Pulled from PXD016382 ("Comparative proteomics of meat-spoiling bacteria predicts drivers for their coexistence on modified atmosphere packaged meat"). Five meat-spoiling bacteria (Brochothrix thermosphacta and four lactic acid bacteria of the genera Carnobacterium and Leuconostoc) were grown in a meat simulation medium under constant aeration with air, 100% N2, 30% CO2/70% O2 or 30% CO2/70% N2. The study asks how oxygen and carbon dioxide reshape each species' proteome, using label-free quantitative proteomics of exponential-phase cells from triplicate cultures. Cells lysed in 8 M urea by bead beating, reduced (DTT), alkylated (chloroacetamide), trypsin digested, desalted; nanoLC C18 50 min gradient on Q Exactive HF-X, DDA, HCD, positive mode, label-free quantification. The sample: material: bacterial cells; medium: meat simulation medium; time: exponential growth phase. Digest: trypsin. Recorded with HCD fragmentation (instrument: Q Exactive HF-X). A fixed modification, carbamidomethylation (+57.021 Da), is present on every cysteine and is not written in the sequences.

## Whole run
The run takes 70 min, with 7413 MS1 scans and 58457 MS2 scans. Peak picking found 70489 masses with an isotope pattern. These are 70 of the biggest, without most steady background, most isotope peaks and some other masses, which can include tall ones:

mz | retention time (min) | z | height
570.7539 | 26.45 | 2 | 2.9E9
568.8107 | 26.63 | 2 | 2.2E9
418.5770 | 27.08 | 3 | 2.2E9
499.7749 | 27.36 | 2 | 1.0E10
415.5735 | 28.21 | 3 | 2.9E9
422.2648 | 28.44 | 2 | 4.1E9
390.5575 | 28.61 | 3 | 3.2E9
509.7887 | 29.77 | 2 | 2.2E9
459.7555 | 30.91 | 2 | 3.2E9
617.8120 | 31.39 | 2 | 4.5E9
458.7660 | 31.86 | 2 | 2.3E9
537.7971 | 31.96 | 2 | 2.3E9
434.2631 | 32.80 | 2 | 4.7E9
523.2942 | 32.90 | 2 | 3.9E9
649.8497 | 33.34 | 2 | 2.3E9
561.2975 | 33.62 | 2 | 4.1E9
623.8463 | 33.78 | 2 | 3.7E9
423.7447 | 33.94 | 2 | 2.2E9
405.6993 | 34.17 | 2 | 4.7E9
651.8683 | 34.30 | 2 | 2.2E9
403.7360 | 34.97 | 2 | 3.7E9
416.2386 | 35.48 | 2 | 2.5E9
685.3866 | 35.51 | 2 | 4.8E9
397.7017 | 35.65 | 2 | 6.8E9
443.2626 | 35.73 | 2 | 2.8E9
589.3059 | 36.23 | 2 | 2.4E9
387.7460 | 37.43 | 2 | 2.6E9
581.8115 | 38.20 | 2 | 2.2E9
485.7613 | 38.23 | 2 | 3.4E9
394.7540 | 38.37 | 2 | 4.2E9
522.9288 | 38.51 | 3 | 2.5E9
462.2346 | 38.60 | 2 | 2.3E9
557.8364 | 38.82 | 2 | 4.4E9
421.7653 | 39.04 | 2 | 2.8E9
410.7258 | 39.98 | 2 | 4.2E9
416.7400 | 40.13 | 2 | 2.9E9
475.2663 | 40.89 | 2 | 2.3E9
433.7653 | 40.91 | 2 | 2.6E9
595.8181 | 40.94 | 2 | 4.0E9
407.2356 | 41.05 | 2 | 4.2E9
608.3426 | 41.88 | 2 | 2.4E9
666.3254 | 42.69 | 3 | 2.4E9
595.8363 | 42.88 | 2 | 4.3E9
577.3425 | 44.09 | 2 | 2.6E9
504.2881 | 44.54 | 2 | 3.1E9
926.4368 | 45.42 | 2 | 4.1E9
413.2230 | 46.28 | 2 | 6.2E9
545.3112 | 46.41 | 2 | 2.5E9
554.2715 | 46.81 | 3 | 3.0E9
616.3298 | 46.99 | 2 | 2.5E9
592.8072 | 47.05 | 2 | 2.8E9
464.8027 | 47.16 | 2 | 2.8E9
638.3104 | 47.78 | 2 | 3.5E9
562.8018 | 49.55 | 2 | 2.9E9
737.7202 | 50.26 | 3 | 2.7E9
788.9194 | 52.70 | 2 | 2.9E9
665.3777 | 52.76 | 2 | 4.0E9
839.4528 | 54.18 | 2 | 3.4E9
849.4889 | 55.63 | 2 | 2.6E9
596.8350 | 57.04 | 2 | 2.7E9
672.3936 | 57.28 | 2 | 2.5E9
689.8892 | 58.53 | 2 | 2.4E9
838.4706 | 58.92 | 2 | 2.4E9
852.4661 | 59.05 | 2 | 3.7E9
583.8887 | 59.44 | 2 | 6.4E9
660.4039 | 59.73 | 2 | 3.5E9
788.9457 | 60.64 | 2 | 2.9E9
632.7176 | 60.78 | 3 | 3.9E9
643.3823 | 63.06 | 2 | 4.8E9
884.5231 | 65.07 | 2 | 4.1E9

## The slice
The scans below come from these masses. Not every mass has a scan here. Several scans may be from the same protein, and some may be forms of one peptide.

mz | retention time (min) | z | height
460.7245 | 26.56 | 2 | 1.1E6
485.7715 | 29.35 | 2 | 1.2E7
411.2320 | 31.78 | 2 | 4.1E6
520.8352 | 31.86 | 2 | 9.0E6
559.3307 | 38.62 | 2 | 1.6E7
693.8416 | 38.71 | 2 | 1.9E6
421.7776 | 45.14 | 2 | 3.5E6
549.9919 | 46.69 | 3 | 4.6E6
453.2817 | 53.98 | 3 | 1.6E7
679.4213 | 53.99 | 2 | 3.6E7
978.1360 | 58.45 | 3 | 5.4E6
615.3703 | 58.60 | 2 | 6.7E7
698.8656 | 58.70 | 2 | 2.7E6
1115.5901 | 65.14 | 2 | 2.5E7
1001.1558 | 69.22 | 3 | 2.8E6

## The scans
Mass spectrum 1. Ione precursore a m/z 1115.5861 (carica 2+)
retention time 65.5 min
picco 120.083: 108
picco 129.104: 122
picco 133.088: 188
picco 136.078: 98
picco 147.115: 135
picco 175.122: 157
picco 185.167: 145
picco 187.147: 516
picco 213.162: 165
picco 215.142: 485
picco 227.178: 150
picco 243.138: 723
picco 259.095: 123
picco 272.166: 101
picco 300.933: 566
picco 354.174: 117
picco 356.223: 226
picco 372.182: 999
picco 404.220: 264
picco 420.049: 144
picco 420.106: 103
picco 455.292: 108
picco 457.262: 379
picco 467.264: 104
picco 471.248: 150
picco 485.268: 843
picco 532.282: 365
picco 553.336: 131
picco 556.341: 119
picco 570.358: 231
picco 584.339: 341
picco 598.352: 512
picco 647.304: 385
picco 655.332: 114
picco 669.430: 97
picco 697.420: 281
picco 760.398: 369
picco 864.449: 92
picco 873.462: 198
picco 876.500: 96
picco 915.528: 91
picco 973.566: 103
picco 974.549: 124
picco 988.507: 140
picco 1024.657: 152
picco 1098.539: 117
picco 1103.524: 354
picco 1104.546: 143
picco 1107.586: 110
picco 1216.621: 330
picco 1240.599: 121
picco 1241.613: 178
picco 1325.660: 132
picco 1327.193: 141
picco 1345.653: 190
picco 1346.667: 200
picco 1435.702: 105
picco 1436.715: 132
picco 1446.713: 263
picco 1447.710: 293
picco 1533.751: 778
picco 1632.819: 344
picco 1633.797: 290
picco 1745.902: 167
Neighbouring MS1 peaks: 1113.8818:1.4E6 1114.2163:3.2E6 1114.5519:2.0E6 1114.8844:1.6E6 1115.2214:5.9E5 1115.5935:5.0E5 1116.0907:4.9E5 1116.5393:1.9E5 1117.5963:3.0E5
Peak assignments: 129.104 [y1-H2O], 147.115 [y1], 185.167 [LV-CO internal], 213.162 [LV internal], 215.142 [a2], 227.178 [LL internal], 243.138 [b2], 259.095 [EE internal], 354.174 [b3-H2O], 356.223 [ELL internal], 372.182 [b3], 404.220 [y4], 455.292 [ELLV internal], 485.268 [b4], 532.282 [y5], 570.358 [a5], 598.352 [b5], 647.304 [y6], 669.430 [a6], 697.420 [b6], 760.398 [y7], 864.449 [y16-H2O(2+)], 988.507 [y9], 1103.524 [y10], 1216.621 [y11], 1345.653 [y12], 1346.667 [y12 M+1], 1446.713 [y13], 1447.710 [y13 M+1], 1533.751 [y14], 1632.819 [y15], 1745.902 [y16]
Peptide candidates:
* LEELLVSTELDDILDQGAEK	99%
Protein: Tryptophan--tRNA ligase (trpS, A0A1D2LWH5)

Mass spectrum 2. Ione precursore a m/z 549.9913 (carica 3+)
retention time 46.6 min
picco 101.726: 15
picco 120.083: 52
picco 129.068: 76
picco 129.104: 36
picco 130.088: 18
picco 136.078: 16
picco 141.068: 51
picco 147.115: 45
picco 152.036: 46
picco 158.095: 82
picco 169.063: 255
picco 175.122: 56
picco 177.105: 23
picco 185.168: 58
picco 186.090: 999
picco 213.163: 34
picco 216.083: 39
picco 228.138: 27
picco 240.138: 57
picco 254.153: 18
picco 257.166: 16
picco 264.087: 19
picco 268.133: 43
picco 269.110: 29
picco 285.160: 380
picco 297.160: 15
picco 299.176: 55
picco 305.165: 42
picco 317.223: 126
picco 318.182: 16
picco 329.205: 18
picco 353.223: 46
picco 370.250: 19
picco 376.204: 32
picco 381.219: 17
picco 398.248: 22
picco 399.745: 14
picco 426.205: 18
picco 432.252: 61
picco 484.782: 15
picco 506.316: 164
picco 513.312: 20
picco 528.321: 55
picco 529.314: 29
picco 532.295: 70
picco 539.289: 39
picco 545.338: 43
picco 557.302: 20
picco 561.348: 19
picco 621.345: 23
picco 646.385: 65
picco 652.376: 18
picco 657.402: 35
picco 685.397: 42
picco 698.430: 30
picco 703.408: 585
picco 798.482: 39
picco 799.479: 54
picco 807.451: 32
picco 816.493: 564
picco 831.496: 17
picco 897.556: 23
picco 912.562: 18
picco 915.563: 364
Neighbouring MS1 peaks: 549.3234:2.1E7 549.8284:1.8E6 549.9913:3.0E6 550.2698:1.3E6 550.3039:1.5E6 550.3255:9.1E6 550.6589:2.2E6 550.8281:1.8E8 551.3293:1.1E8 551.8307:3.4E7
Peak assignments: 120.083 [immonium F], 130.088 [y1-NH3], 147.115 [y1], 329.205 [y6(2+)], 561.348 [b5], 657.402 [y6]
Peptide candidates:
* KATIFLTDTPAQITK	60%
* anything else	40%
Protein: Tryptophan--tRNA ligase (trpS, A0A1D2LWH5), if the peptide is right

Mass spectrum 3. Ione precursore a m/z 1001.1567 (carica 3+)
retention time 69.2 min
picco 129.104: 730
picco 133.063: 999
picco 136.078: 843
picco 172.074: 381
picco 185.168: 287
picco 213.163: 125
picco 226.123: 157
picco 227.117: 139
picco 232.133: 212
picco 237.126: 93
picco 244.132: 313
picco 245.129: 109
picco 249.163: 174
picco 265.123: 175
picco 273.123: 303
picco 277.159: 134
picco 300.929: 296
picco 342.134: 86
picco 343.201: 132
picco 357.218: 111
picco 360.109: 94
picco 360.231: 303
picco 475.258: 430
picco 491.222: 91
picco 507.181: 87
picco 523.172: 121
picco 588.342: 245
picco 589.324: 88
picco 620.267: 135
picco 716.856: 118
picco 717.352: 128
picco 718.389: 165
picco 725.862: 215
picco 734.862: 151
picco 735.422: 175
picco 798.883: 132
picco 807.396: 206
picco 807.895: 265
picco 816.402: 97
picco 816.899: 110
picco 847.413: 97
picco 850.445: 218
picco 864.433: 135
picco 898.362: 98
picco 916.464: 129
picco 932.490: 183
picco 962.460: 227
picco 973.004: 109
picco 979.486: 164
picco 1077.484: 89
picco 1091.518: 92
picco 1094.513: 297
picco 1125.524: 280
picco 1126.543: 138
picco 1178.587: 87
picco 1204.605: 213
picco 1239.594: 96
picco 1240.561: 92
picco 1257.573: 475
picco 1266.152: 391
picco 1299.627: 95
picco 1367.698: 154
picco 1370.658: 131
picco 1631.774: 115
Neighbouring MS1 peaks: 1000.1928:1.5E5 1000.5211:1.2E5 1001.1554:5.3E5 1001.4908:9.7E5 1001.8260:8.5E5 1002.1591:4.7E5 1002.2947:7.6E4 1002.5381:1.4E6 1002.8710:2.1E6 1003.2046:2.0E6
Peak assignments: 133.063 [y1], 136.078 [immonium Y], 172.074 [b2], 232.133 [y2], 237.126 [YT-CO internal], 244.132 [DK internal], 245.129 [a3], 249.163 [IY-CO internal], 265.123 [YT internal], 273.123 [b3], 277.159 [IY internal], 342.134 [PDE internal], 343.201 [y3-NH3], 357.218 [LDK internal], 360.109 [DED internal], 360.231 [y3], 475.258 [y4], 491.222 [DFLD internal], 507.181 [DEDF internal], 523.172 [YDED internal], 588.342 [y5], 718.389 [y6-NH3], 725.862 [b13-H2O(2+)], 734.862 [b13(2+)], 735.422 [y6], 807.396 [b14-H2O(2+)], 807.895 [b14-NH3(2+)], 816.402 [b14(2+)], 816.899 [b14(2+) M+1], 850.445 [y7], 864.433 [b15-NH3(2+)], 962.460 [y8-NH3], 979.486 [y8], 1077.484 [y9-NH3], 1091.518 [b10], 1094.513 [y9], 1125.524 [b19-NH3(2+)], 1204.605 [b11], 1240.561 [y10-NH3], 1257.573 [y10], 1367.698 [b12], 1370.658 [y11], 1631.774 [b14]
Peptide candidates:
* GNTPDELIHNIYTYLYDEDFLDKVN	99%
Protein: Uncharacterized protein (CNY62_07375, A0A1D2KP58)

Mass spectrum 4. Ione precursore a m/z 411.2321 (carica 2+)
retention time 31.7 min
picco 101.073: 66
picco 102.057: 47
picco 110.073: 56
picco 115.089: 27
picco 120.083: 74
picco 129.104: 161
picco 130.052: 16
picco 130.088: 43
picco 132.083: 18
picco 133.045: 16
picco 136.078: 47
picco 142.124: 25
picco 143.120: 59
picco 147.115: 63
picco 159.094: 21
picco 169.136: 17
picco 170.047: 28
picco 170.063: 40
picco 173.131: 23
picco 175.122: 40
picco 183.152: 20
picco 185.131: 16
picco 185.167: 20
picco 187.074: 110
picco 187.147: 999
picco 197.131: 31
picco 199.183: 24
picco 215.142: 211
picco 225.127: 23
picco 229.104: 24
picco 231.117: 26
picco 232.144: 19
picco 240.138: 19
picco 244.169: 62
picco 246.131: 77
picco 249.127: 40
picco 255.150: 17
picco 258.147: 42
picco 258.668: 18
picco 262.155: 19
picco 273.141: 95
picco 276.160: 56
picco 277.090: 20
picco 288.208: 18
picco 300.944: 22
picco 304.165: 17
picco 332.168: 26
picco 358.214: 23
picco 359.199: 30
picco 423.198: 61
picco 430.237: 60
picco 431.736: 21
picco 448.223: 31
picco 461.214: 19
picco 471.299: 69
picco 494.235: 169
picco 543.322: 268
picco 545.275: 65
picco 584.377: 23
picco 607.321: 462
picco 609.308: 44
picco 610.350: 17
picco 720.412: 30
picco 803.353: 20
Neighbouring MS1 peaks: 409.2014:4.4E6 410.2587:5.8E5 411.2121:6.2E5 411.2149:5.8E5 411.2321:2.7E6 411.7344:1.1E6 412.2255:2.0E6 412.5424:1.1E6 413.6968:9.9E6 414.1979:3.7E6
Peak assignments: 102.057 [immonium E], 129.104 [y1-H2O], 130.088 [y1-NH3], 147.115 [y1], 185.131 [LA internal], 187.147 [a2], 197.131 [b2-H2O], 215.142 [b2], 258.147 [y2-H2O], 276.160 [y2], 277.090 [M(ox)E internal], 304.165 [y5(2+)], 332.168 [LAM(ox) internal], 359.199 [y3-CH4SO], 423.198 [y3], 430.237 [y4-CH4SO], 461.214 [LAM(ox)E internal], 494.235 [y4], 543.322 [y5-CH4SO], 607.321 [y5], 720.412 [y6]
Peptide candidates:
* TLLAM(ox)EK	99%
Protein: Tryptophan--tRNA ligase (trpS, A0A1D2LWH5)

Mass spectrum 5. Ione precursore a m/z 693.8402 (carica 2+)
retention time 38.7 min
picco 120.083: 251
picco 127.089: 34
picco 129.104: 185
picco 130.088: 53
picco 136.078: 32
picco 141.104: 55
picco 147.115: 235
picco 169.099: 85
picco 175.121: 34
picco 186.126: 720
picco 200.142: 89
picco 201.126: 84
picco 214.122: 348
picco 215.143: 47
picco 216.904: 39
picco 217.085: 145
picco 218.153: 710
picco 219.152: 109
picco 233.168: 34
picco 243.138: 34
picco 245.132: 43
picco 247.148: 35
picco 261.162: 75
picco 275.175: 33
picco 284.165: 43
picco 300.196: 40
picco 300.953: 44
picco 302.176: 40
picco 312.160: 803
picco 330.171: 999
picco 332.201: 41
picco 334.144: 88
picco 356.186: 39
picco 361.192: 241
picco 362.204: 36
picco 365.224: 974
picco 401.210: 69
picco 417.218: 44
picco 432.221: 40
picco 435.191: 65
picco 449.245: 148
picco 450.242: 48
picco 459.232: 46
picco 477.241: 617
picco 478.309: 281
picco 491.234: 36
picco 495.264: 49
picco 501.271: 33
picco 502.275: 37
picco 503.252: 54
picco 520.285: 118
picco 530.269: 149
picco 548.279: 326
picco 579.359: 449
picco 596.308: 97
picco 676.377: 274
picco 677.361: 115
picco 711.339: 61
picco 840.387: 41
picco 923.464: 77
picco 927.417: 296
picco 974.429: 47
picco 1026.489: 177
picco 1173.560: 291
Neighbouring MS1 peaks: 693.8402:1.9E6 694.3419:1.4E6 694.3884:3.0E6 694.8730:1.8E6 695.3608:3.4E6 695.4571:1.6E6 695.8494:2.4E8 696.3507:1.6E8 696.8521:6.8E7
Peak assignments: 120.083 [immonium F], 129.104 [y1-H2O], 130.088 [y1-NH3], 136.078 [immonium Y], 147.115 [y1], 186.126 [a2], 214.122 [b2], 275.175 [y2], 361.192 [b3], 495.264 [y4], 530.269 [b5-NH3], 596.308 [y5], 711.339 [y6], 840.387 [y7], 927.417 [y8], 1026.489 [y9], 1173.560 [y10]
Peptide candidates:
* NVFVSEDTGYQK	99%
Protein: Noncanonical pyrimidine nucleotidase, YjjG family (pynN, A0A1D2L2L1)

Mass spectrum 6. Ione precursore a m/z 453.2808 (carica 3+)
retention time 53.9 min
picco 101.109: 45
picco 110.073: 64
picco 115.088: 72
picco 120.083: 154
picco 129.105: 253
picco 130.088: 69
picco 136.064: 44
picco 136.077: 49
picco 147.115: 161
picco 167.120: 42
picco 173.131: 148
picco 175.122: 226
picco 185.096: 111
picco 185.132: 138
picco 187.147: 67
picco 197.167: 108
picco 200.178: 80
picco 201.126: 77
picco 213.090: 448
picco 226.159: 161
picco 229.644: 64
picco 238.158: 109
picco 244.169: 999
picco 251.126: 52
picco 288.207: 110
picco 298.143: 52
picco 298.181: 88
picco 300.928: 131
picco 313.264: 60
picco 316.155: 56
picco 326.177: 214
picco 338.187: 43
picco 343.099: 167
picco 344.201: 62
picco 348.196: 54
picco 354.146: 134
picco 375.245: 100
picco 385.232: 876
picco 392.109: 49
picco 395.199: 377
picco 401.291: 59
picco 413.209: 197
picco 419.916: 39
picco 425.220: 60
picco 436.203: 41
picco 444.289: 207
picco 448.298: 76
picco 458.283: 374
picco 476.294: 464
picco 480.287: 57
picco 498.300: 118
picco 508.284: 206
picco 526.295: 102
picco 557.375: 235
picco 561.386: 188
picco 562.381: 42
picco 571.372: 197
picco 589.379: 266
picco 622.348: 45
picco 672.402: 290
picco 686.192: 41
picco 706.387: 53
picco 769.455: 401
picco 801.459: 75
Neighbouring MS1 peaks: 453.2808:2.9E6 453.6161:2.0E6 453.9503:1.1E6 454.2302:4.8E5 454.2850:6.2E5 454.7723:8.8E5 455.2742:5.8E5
Peak assignments: 101.109 [a1], 120.083 [immonium F], 129.105 [y1-H2O], 130.088 [y1-NH3], 147.115 [y1], 173.131 [IS-CO internal], 185.096 [PD-CO internal], 200.178 [a2], 201.126 [IS internal], 213.090 [PD internal], 226.159 [y2-H2O], 229.644 [b4-H2O(2+)], 244.169 [y2], 298.143 [DIS-H2O internal], 298.181 [SIP internal], 316.155 [DIS internal], 326.177 [IPD internal], 348.196 [VFT internal], 375.245 [b3], 385.232 [y7(2+)], 413.209 [PDIS internal], 444.289 [y4], 448.298 [a4], 458.283 [b4-H2O], 476.294 [b4], 526.295 [PDISI internal], 557.375 [y5], 561.386 [a5], 571.372 [b5-H2O], 589.379 [b5], 672.402 [y6], 769.455 [y7], 801.459 [b7]
Peptide candidates:
* KVFTIPDISIPK	99%
Protein: Tryptophan--tRNA ligase (trpS, A0A1D2LWH5)

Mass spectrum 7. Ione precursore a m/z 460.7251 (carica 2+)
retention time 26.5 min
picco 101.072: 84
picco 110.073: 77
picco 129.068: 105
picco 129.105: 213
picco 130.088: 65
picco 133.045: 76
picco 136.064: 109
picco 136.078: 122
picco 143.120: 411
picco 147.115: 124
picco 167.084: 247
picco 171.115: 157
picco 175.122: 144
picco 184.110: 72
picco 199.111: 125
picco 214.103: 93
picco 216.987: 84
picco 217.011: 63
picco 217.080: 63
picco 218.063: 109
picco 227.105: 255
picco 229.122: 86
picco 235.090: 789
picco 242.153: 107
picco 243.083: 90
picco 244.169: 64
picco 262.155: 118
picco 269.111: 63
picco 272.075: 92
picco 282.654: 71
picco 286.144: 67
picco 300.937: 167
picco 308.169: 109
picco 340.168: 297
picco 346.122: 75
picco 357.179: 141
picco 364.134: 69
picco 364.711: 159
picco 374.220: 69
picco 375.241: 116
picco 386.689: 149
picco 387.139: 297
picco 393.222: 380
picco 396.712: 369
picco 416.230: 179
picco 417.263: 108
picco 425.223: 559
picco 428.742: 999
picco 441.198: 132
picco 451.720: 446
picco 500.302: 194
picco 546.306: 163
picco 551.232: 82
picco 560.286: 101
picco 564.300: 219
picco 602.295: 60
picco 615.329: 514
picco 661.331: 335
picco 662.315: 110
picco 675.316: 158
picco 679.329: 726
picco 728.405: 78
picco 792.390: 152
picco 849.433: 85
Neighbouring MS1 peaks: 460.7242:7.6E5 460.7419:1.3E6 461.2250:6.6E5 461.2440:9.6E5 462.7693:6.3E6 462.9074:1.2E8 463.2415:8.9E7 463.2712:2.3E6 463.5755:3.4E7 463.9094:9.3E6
Peak assignments: 101.072 [a1], 175.122 [y1], 243.083 [b2-NH3], 262.155 [y2], 375.241 [y3], 451.720 [p-H2O(2+)], 546.306 [y5], 661.331 [y6], 792.390 [y7]
Peptide candidates:
* QMDGNLSR	90%
Protein: tRNA modification GTPase MnmE (mnmE, A0A1D2M074)

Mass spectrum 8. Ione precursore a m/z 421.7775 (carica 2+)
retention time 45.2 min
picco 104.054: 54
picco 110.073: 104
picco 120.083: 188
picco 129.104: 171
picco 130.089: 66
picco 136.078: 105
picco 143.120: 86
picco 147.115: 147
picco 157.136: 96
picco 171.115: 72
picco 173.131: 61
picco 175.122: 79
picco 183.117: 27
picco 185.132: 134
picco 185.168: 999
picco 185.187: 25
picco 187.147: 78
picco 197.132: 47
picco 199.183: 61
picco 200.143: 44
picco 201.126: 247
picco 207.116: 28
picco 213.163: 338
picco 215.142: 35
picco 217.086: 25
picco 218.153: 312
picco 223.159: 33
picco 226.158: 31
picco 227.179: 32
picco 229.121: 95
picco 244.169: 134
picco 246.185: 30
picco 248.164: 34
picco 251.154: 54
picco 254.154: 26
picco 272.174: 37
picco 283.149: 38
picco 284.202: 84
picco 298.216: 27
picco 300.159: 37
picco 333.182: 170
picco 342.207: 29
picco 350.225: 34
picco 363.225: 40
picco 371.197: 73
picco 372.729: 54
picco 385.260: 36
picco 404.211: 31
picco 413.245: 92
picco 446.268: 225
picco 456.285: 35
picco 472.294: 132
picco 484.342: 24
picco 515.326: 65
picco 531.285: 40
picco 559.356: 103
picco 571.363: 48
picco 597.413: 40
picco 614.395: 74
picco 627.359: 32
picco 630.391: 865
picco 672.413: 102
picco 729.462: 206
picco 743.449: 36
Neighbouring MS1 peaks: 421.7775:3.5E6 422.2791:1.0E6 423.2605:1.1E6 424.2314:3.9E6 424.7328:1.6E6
Peak assignments: 129.104 [y1-H2O], 130.089 [y1-NH3], 143.120 [VA-CO internal], 147.115 [y1], 157.136 [AI-CO internal], 171.115 [VA internal], 185.132 [AI internal], 185.168 [a2], 199.183 [IL-CO internal], 200.143 [y2-H2O], 201.126 [y2-NH3], 213.163 [b2], 218.153 [y2], 227.179 [IL internal], 229.121 [LD internal], 284.202 [b3], 298.216 [AIL internal], 300.159 [LDA internal], 333.182 [y3], 342.207 [ILD internal], 413.245 [AILD internal], 446.268 [y4], 559.356 [y5], 630.391 [y6], 729.462 [y7]
Peptide candidates:
* IVAILDAK	99%
Protein: Guanosine ABC transporter (ATP-binding protein) (nupO, A0A2X0PZL5)

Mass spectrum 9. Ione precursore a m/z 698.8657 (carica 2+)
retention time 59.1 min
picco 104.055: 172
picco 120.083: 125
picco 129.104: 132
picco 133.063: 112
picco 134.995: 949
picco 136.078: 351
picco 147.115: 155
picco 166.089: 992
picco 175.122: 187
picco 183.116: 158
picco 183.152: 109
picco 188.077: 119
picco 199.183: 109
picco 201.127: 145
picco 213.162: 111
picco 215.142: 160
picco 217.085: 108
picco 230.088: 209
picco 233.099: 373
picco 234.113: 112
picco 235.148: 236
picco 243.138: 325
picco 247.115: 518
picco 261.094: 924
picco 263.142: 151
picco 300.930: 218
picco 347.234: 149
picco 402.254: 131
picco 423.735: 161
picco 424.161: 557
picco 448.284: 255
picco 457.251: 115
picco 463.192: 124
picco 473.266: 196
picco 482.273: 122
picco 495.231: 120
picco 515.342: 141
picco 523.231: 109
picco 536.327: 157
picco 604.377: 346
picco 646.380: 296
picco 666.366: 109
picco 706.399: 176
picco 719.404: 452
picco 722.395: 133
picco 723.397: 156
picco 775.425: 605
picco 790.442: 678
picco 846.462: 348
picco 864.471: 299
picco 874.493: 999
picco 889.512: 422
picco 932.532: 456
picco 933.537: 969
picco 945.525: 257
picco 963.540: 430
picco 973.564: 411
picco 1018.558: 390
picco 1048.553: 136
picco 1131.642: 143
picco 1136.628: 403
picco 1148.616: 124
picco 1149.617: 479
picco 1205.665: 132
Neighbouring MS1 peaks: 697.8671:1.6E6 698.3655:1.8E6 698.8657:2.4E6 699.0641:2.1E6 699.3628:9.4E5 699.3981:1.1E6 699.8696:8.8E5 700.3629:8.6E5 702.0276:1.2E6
Peak assignments: 104.055 [immonium M], 136.078 [immonium Y], 175.122 [y1], 233.099 [a2], 261.094 [b2], 402.254 [y3], 424.161 [b3], 495.231 [a4], 515.342 [y4], 523.231 [b4], 646.380 [y5], 775.425 [y6], 874.493 [y7], 973.564 [y8], 1136.628 [y9]
Peptide candidates:
* MEYVVEMLNIR	99%
Protein: Guanosine ABC transporter (ATP-binding protein) (nupO, A0A2X0PZL5)
Likely co-fragmented peptide: VLGHEGIGTVIEVADGVTSLK (3+), giving 147.115 [y1], 213.162 [b2], 347.234 [y3], 448.284 [y4], 604.377 [y6], 706.399 [b7], 719.404 [y7], 790.442 [y8], 864.471 [b9], 889.512 [y9], 963.540 [b10], 1018.558 [y10], 1131.642 [y11], 1205.665 [b12]

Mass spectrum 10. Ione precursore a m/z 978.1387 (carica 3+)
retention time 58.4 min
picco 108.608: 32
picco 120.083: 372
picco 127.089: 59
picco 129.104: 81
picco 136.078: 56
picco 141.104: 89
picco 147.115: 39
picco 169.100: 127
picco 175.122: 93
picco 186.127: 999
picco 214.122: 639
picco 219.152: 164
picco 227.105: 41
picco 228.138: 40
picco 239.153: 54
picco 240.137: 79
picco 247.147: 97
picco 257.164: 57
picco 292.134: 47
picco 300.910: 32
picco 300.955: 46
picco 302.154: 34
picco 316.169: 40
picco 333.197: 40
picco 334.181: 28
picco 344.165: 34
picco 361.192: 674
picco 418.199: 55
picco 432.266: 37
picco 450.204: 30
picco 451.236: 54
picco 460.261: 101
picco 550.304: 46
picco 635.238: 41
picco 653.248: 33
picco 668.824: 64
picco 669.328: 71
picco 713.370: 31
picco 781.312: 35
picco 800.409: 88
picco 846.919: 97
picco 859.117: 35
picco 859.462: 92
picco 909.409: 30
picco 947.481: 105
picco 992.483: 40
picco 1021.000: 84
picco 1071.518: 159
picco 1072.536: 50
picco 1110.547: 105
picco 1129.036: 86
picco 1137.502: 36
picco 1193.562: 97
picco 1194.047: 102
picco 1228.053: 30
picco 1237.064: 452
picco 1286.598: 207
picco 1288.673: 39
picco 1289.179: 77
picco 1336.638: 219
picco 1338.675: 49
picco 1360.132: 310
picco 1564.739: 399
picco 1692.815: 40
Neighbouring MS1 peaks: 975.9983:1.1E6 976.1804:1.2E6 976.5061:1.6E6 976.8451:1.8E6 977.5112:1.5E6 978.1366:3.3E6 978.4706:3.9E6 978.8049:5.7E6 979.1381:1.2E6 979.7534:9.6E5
Against scan 5, this peptide measures about 1545.73 Da heavier. Shared peaks include scan 5's b2 and b3. Shifted by that mass: that scan's y1 to 1692.815 (y13 here).
Peak assignments: 120.083 [immonium F], 136.078 [immonium Y], 175.122 [y1], 186.127 [a2], 214.122 [b2], 219.152 [VF-CO internal], 227.105 [PE internal], 247.147 [VF internal], 257.164 [QK internal], 292.134 [YQ internal], 316.169 [FVS-H2O internal], 333.197 [a3], 334.181 [FVS internal], 344.165 [b3-NH3], 361.192 [b3], 432.266 [a4], 450.204 [TGYQ internal], 451.236 [y3], 460.261 [b4], 550.304 [y4], 668.824 [y10(2+)], 669.328 [y10(2+) M+1], 713.370 [y5], 800.409 [y6], 846.919 [y13(2+)], 947.481 [y7], 992.483 [y15(2+)], 1021.000 [y16(2+)], 1071.518 [y17(2+)], 1110.547 [y8], 1129.036 [y18(2+)], 1193.562 [y19(2+)], 1228.053 [y20-H2O(2+)], 1237.064 [y20(2+)], 1286.598 [y21(2+)], 1336.638 [y10], 1360.132 [y22(2+)], 1564.739 [y12], 1692.815 [y13]
Peptide candidates:
* NVFVSEDTGYQKPMPEYFSYVFER	99%
Protein: Noncanonical pyrimidine nucleotidase, YjjG family (pynN, A0A1D2L2L1)

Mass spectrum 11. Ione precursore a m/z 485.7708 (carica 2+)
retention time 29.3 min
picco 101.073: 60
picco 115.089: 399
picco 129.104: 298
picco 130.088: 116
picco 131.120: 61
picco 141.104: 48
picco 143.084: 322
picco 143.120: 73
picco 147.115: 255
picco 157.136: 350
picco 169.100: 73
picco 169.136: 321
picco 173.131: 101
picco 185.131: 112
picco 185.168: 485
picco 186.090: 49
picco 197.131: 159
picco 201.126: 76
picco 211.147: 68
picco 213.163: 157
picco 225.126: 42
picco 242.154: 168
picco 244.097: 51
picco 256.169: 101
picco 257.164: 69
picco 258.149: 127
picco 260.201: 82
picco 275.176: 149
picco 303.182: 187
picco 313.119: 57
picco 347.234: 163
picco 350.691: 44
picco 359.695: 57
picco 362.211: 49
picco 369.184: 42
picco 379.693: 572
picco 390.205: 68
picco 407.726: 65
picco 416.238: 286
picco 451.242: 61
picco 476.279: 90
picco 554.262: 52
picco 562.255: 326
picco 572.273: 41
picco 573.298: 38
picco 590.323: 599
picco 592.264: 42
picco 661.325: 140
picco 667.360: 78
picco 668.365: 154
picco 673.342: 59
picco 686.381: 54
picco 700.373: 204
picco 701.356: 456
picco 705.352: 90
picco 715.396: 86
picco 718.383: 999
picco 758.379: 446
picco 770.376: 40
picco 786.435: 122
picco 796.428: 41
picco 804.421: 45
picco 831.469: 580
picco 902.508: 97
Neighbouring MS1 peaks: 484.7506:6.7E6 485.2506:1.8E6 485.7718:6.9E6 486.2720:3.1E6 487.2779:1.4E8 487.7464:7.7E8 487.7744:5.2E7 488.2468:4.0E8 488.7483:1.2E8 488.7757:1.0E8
Peak assignments: 101.073 [immonium Q], 129.104 [y1-H2O], 130.088 [y1-NH3], 147.115 [y1], 185.168 [a2], 213.163 [b2], 257.164 [y2-H2O], 258.149 [y2-NH3], 275.176 [y2], 369.184 [PVGD internal], 379.693 [y7(2+)], 390.205 [y3], 562.255 [y5], 661.325 [y6], 758.379 [y7]
Peptide candidates:
* IVPVGDDQK	99%
Protein: Tryptophan--tRNA ligase (trpS, A0A1D2LWH5)

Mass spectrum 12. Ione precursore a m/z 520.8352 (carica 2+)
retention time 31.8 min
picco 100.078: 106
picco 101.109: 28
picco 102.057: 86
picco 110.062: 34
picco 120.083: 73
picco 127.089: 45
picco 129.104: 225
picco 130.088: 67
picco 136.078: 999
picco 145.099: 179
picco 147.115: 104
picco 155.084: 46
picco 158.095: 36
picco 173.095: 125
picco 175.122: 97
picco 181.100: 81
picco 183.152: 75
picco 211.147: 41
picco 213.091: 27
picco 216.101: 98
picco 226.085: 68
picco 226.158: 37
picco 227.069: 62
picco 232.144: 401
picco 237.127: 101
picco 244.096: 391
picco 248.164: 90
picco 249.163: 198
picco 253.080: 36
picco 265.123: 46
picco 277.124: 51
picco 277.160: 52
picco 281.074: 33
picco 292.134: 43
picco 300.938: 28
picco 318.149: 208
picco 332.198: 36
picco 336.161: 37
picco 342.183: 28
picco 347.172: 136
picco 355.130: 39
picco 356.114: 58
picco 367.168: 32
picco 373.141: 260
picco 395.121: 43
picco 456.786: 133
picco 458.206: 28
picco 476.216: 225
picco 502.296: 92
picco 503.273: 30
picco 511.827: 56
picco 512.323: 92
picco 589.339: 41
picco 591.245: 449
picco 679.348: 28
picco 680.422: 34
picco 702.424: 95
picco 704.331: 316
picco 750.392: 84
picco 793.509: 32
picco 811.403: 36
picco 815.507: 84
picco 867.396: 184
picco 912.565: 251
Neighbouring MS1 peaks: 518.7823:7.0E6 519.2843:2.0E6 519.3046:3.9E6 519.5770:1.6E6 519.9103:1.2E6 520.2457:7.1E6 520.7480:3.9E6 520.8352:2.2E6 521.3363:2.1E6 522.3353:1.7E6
Peak assignments: 101.109 [a1], 129.104 [y1-H2O], 130.088 [y1-NH3], 147.115 [y1], 226.158 [b2], 248.164 [y2], 332.198 [b6-NH3(2+)], 456.786 [y8(2+)], 511.827 [p-H2O(2+)], 512.323 [p-NH3(2+)], 589.339 [y5], 680.422 [b6], 702.424 [y6], 793.509 [b7], 815.507 [y7], 912.565 [y8]
Peptide candidates:
* KPIINNITK	99%
Protein: Putative membrane protein (BTBSAS_10158, A0A2X0RVV5)

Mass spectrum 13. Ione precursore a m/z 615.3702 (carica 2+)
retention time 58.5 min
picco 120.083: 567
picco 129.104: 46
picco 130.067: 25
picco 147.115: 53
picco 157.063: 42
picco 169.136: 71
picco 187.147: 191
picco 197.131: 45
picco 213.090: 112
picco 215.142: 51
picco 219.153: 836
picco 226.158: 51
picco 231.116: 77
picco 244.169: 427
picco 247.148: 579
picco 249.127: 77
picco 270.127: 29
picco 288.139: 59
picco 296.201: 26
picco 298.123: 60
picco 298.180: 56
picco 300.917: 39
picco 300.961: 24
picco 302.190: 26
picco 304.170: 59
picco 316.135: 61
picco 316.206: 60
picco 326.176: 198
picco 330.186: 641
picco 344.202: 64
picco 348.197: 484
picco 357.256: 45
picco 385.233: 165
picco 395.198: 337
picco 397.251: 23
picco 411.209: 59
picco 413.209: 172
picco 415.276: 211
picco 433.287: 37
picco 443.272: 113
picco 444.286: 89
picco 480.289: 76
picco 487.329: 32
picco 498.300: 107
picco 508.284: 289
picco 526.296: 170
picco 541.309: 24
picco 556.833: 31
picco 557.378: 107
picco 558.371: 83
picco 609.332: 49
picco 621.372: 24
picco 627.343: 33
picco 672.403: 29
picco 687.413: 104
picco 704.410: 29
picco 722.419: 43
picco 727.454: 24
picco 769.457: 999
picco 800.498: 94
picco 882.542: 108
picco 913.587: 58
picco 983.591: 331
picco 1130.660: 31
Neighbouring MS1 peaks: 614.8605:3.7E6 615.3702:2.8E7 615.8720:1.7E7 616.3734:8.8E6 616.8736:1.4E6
Compared with scan 6, the neutral mass is about 128.09 Da lighter. Recurring here: scan 6's y1, y2, y4, y5, y6, y7 and y7(2+). Moved by the same mass: scan 6's b3 to 247.148 (b2 here), b4 to 348.197 (b3 here).
Peak assignments: 120.083 [immonium F], 129.104 [y1-H2O], 147.115 [y1], 187.147 [TI-CO internal], 197.131 [TI-H2O internal], 213.090 [PD internal], 215.142 [TI internal], 219.153 [a2], 226.158 [y2-H2O], 231.116 [FT-H2O internal], 244.169 [y2], 247.148 [b2], 249.127 [FT internal], 298.180 [SIP internal], 326.176 [IPD internal], 330.186 [b3-H2O], 348.197 [b3], 357.256 [y3], 385.233 [y7(2+)], 413.209 [PDIS internal], 443.272 [b4-H2O], 444.286 [y4], 526.296 [PDISI internal], 556.833 [y10-H2O(2+)], 557.378 [y5], 672.403 [y6], 769.457 [y7], 882.542 [y8], 983.591 [y9], 1130.660 [y10]
Peptide candidates:
* VFTIPDISIPK	99%
Protein: Tryptophan--tRNA ligase (trpS, A0A1D2LWH5)
Likely co-fragmented peptide: EWLLEAGGIIK (2+), giving 316.135 [b2], 487.329 [y5], 558.371 [y6], 687.413 [y7], 800.498 [y8], 913.587 [y9]

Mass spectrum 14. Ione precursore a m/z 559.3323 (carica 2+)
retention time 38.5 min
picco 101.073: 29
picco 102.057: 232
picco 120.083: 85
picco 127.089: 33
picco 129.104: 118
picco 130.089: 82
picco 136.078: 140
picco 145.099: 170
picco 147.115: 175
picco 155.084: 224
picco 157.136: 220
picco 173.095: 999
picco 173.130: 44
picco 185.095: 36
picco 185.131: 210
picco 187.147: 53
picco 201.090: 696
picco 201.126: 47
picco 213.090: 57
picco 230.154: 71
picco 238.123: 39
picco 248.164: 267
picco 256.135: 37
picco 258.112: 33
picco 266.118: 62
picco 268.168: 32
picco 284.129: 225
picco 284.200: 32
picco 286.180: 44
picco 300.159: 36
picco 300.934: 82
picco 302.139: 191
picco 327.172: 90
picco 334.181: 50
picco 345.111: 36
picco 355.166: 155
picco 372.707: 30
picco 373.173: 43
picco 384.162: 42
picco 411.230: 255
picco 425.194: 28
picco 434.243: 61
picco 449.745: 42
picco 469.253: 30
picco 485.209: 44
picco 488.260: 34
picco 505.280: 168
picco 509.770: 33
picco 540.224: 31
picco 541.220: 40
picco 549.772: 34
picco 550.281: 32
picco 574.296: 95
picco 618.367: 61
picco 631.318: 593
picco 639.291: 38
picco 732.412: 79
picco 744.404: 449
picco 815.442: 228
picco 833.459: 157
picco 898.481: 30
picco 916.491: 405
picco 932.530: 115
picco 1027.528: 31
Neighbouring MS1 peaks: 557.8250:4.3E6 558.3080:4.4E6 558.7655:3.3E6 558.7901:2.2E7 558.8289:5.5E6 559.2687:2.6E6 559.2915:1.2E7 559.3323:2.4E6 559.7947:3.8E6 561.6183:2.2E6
Peak assignments: 157.136 [a2], 185.131 [b2], 284.200 [b3], 434.243 [y4], 505.280 [y5], 618.367 [y6], 732.412 [y7], 815.442 [y8-H2O], 833.459 [y8], 932.530 [y9]
Peptide candidates:
* AIVTNIAGTTR picked at isotope +1	99%
Protein: tRNA modification GTPase MnmE (mnmE, A0A1D2M074)

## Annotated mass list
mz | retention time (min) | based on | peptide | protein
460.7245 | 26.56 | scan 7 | QMDGNLSR | mnmE
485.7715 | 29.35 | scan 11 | IVPVGDDQK | trpS
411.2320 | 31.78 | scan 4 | TLLAM(ox)EK | trpS
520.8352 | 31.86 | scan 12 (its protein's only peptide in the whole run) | KPIINNITK | Putative membrane protein (A0A2X0RVV5) (rests on one peptide)
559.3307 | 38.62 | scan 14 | AIVTNIAGTTR picked at isotope +1 | mnmE
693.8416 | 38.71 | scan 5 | NVFVSEDTGYQK | pynN
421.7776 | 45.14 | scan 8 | IVAILDAK | nupO
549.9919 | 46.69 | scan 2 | KATIFLTDTPAQITK (uncertain) | trpS, if the peptide is right
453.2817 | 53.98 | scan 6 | KVFTIPDISIPK | trpS
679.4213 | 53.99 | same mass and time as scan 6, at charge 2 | KVFTIPDISIPK | trpS
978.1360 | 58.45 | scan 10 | NVFVSEDTGYQKPMPEYFSYVFER | pynN
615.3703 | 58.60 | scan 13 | VFTIPDISIPK | trpS
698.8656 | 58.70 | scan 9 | MEYVVEMLNIR | nupO
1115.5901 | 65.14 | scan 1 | LEELLVSTELDDILDQGAEK | trpS
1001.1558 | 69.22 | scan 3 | GNTPDELIHNIYTYLYDEDFLDKVN | Uncharacterized protein (A0A1D2KP58)

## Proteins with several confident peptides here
- Scans 1, 4, 6, 11 and 13: 5 peptides of Tryptophan--tRNA ligase (trpS, A0A1D2LWH5). These scans cover residues 141-149, 168-179, 288-307 and 315-321 of its 328 residues. Scan 2 may belong here too.
- Scans 5 and 10: 2 peptides of Noncanonical pyrimidine nucleotidase, YjjG family (pynN, A0A1D2L2L1). These scans cover residues 144-167 of its 234 residues.
- Scans 7 and 14: 2 peptides of tRNA modification GTPase MnmE (mnmE, A0A1D2M074). These scans cover residues 153-160 and 249-259 of its 461 residues.
- Scans 8 and 9: 2 peptides of Guanosine ABC transporter (ATP-binding protein) (nupO, A0A2X0PZL5). These scans cover residues 1-11 and 480-487 of its 506 residues.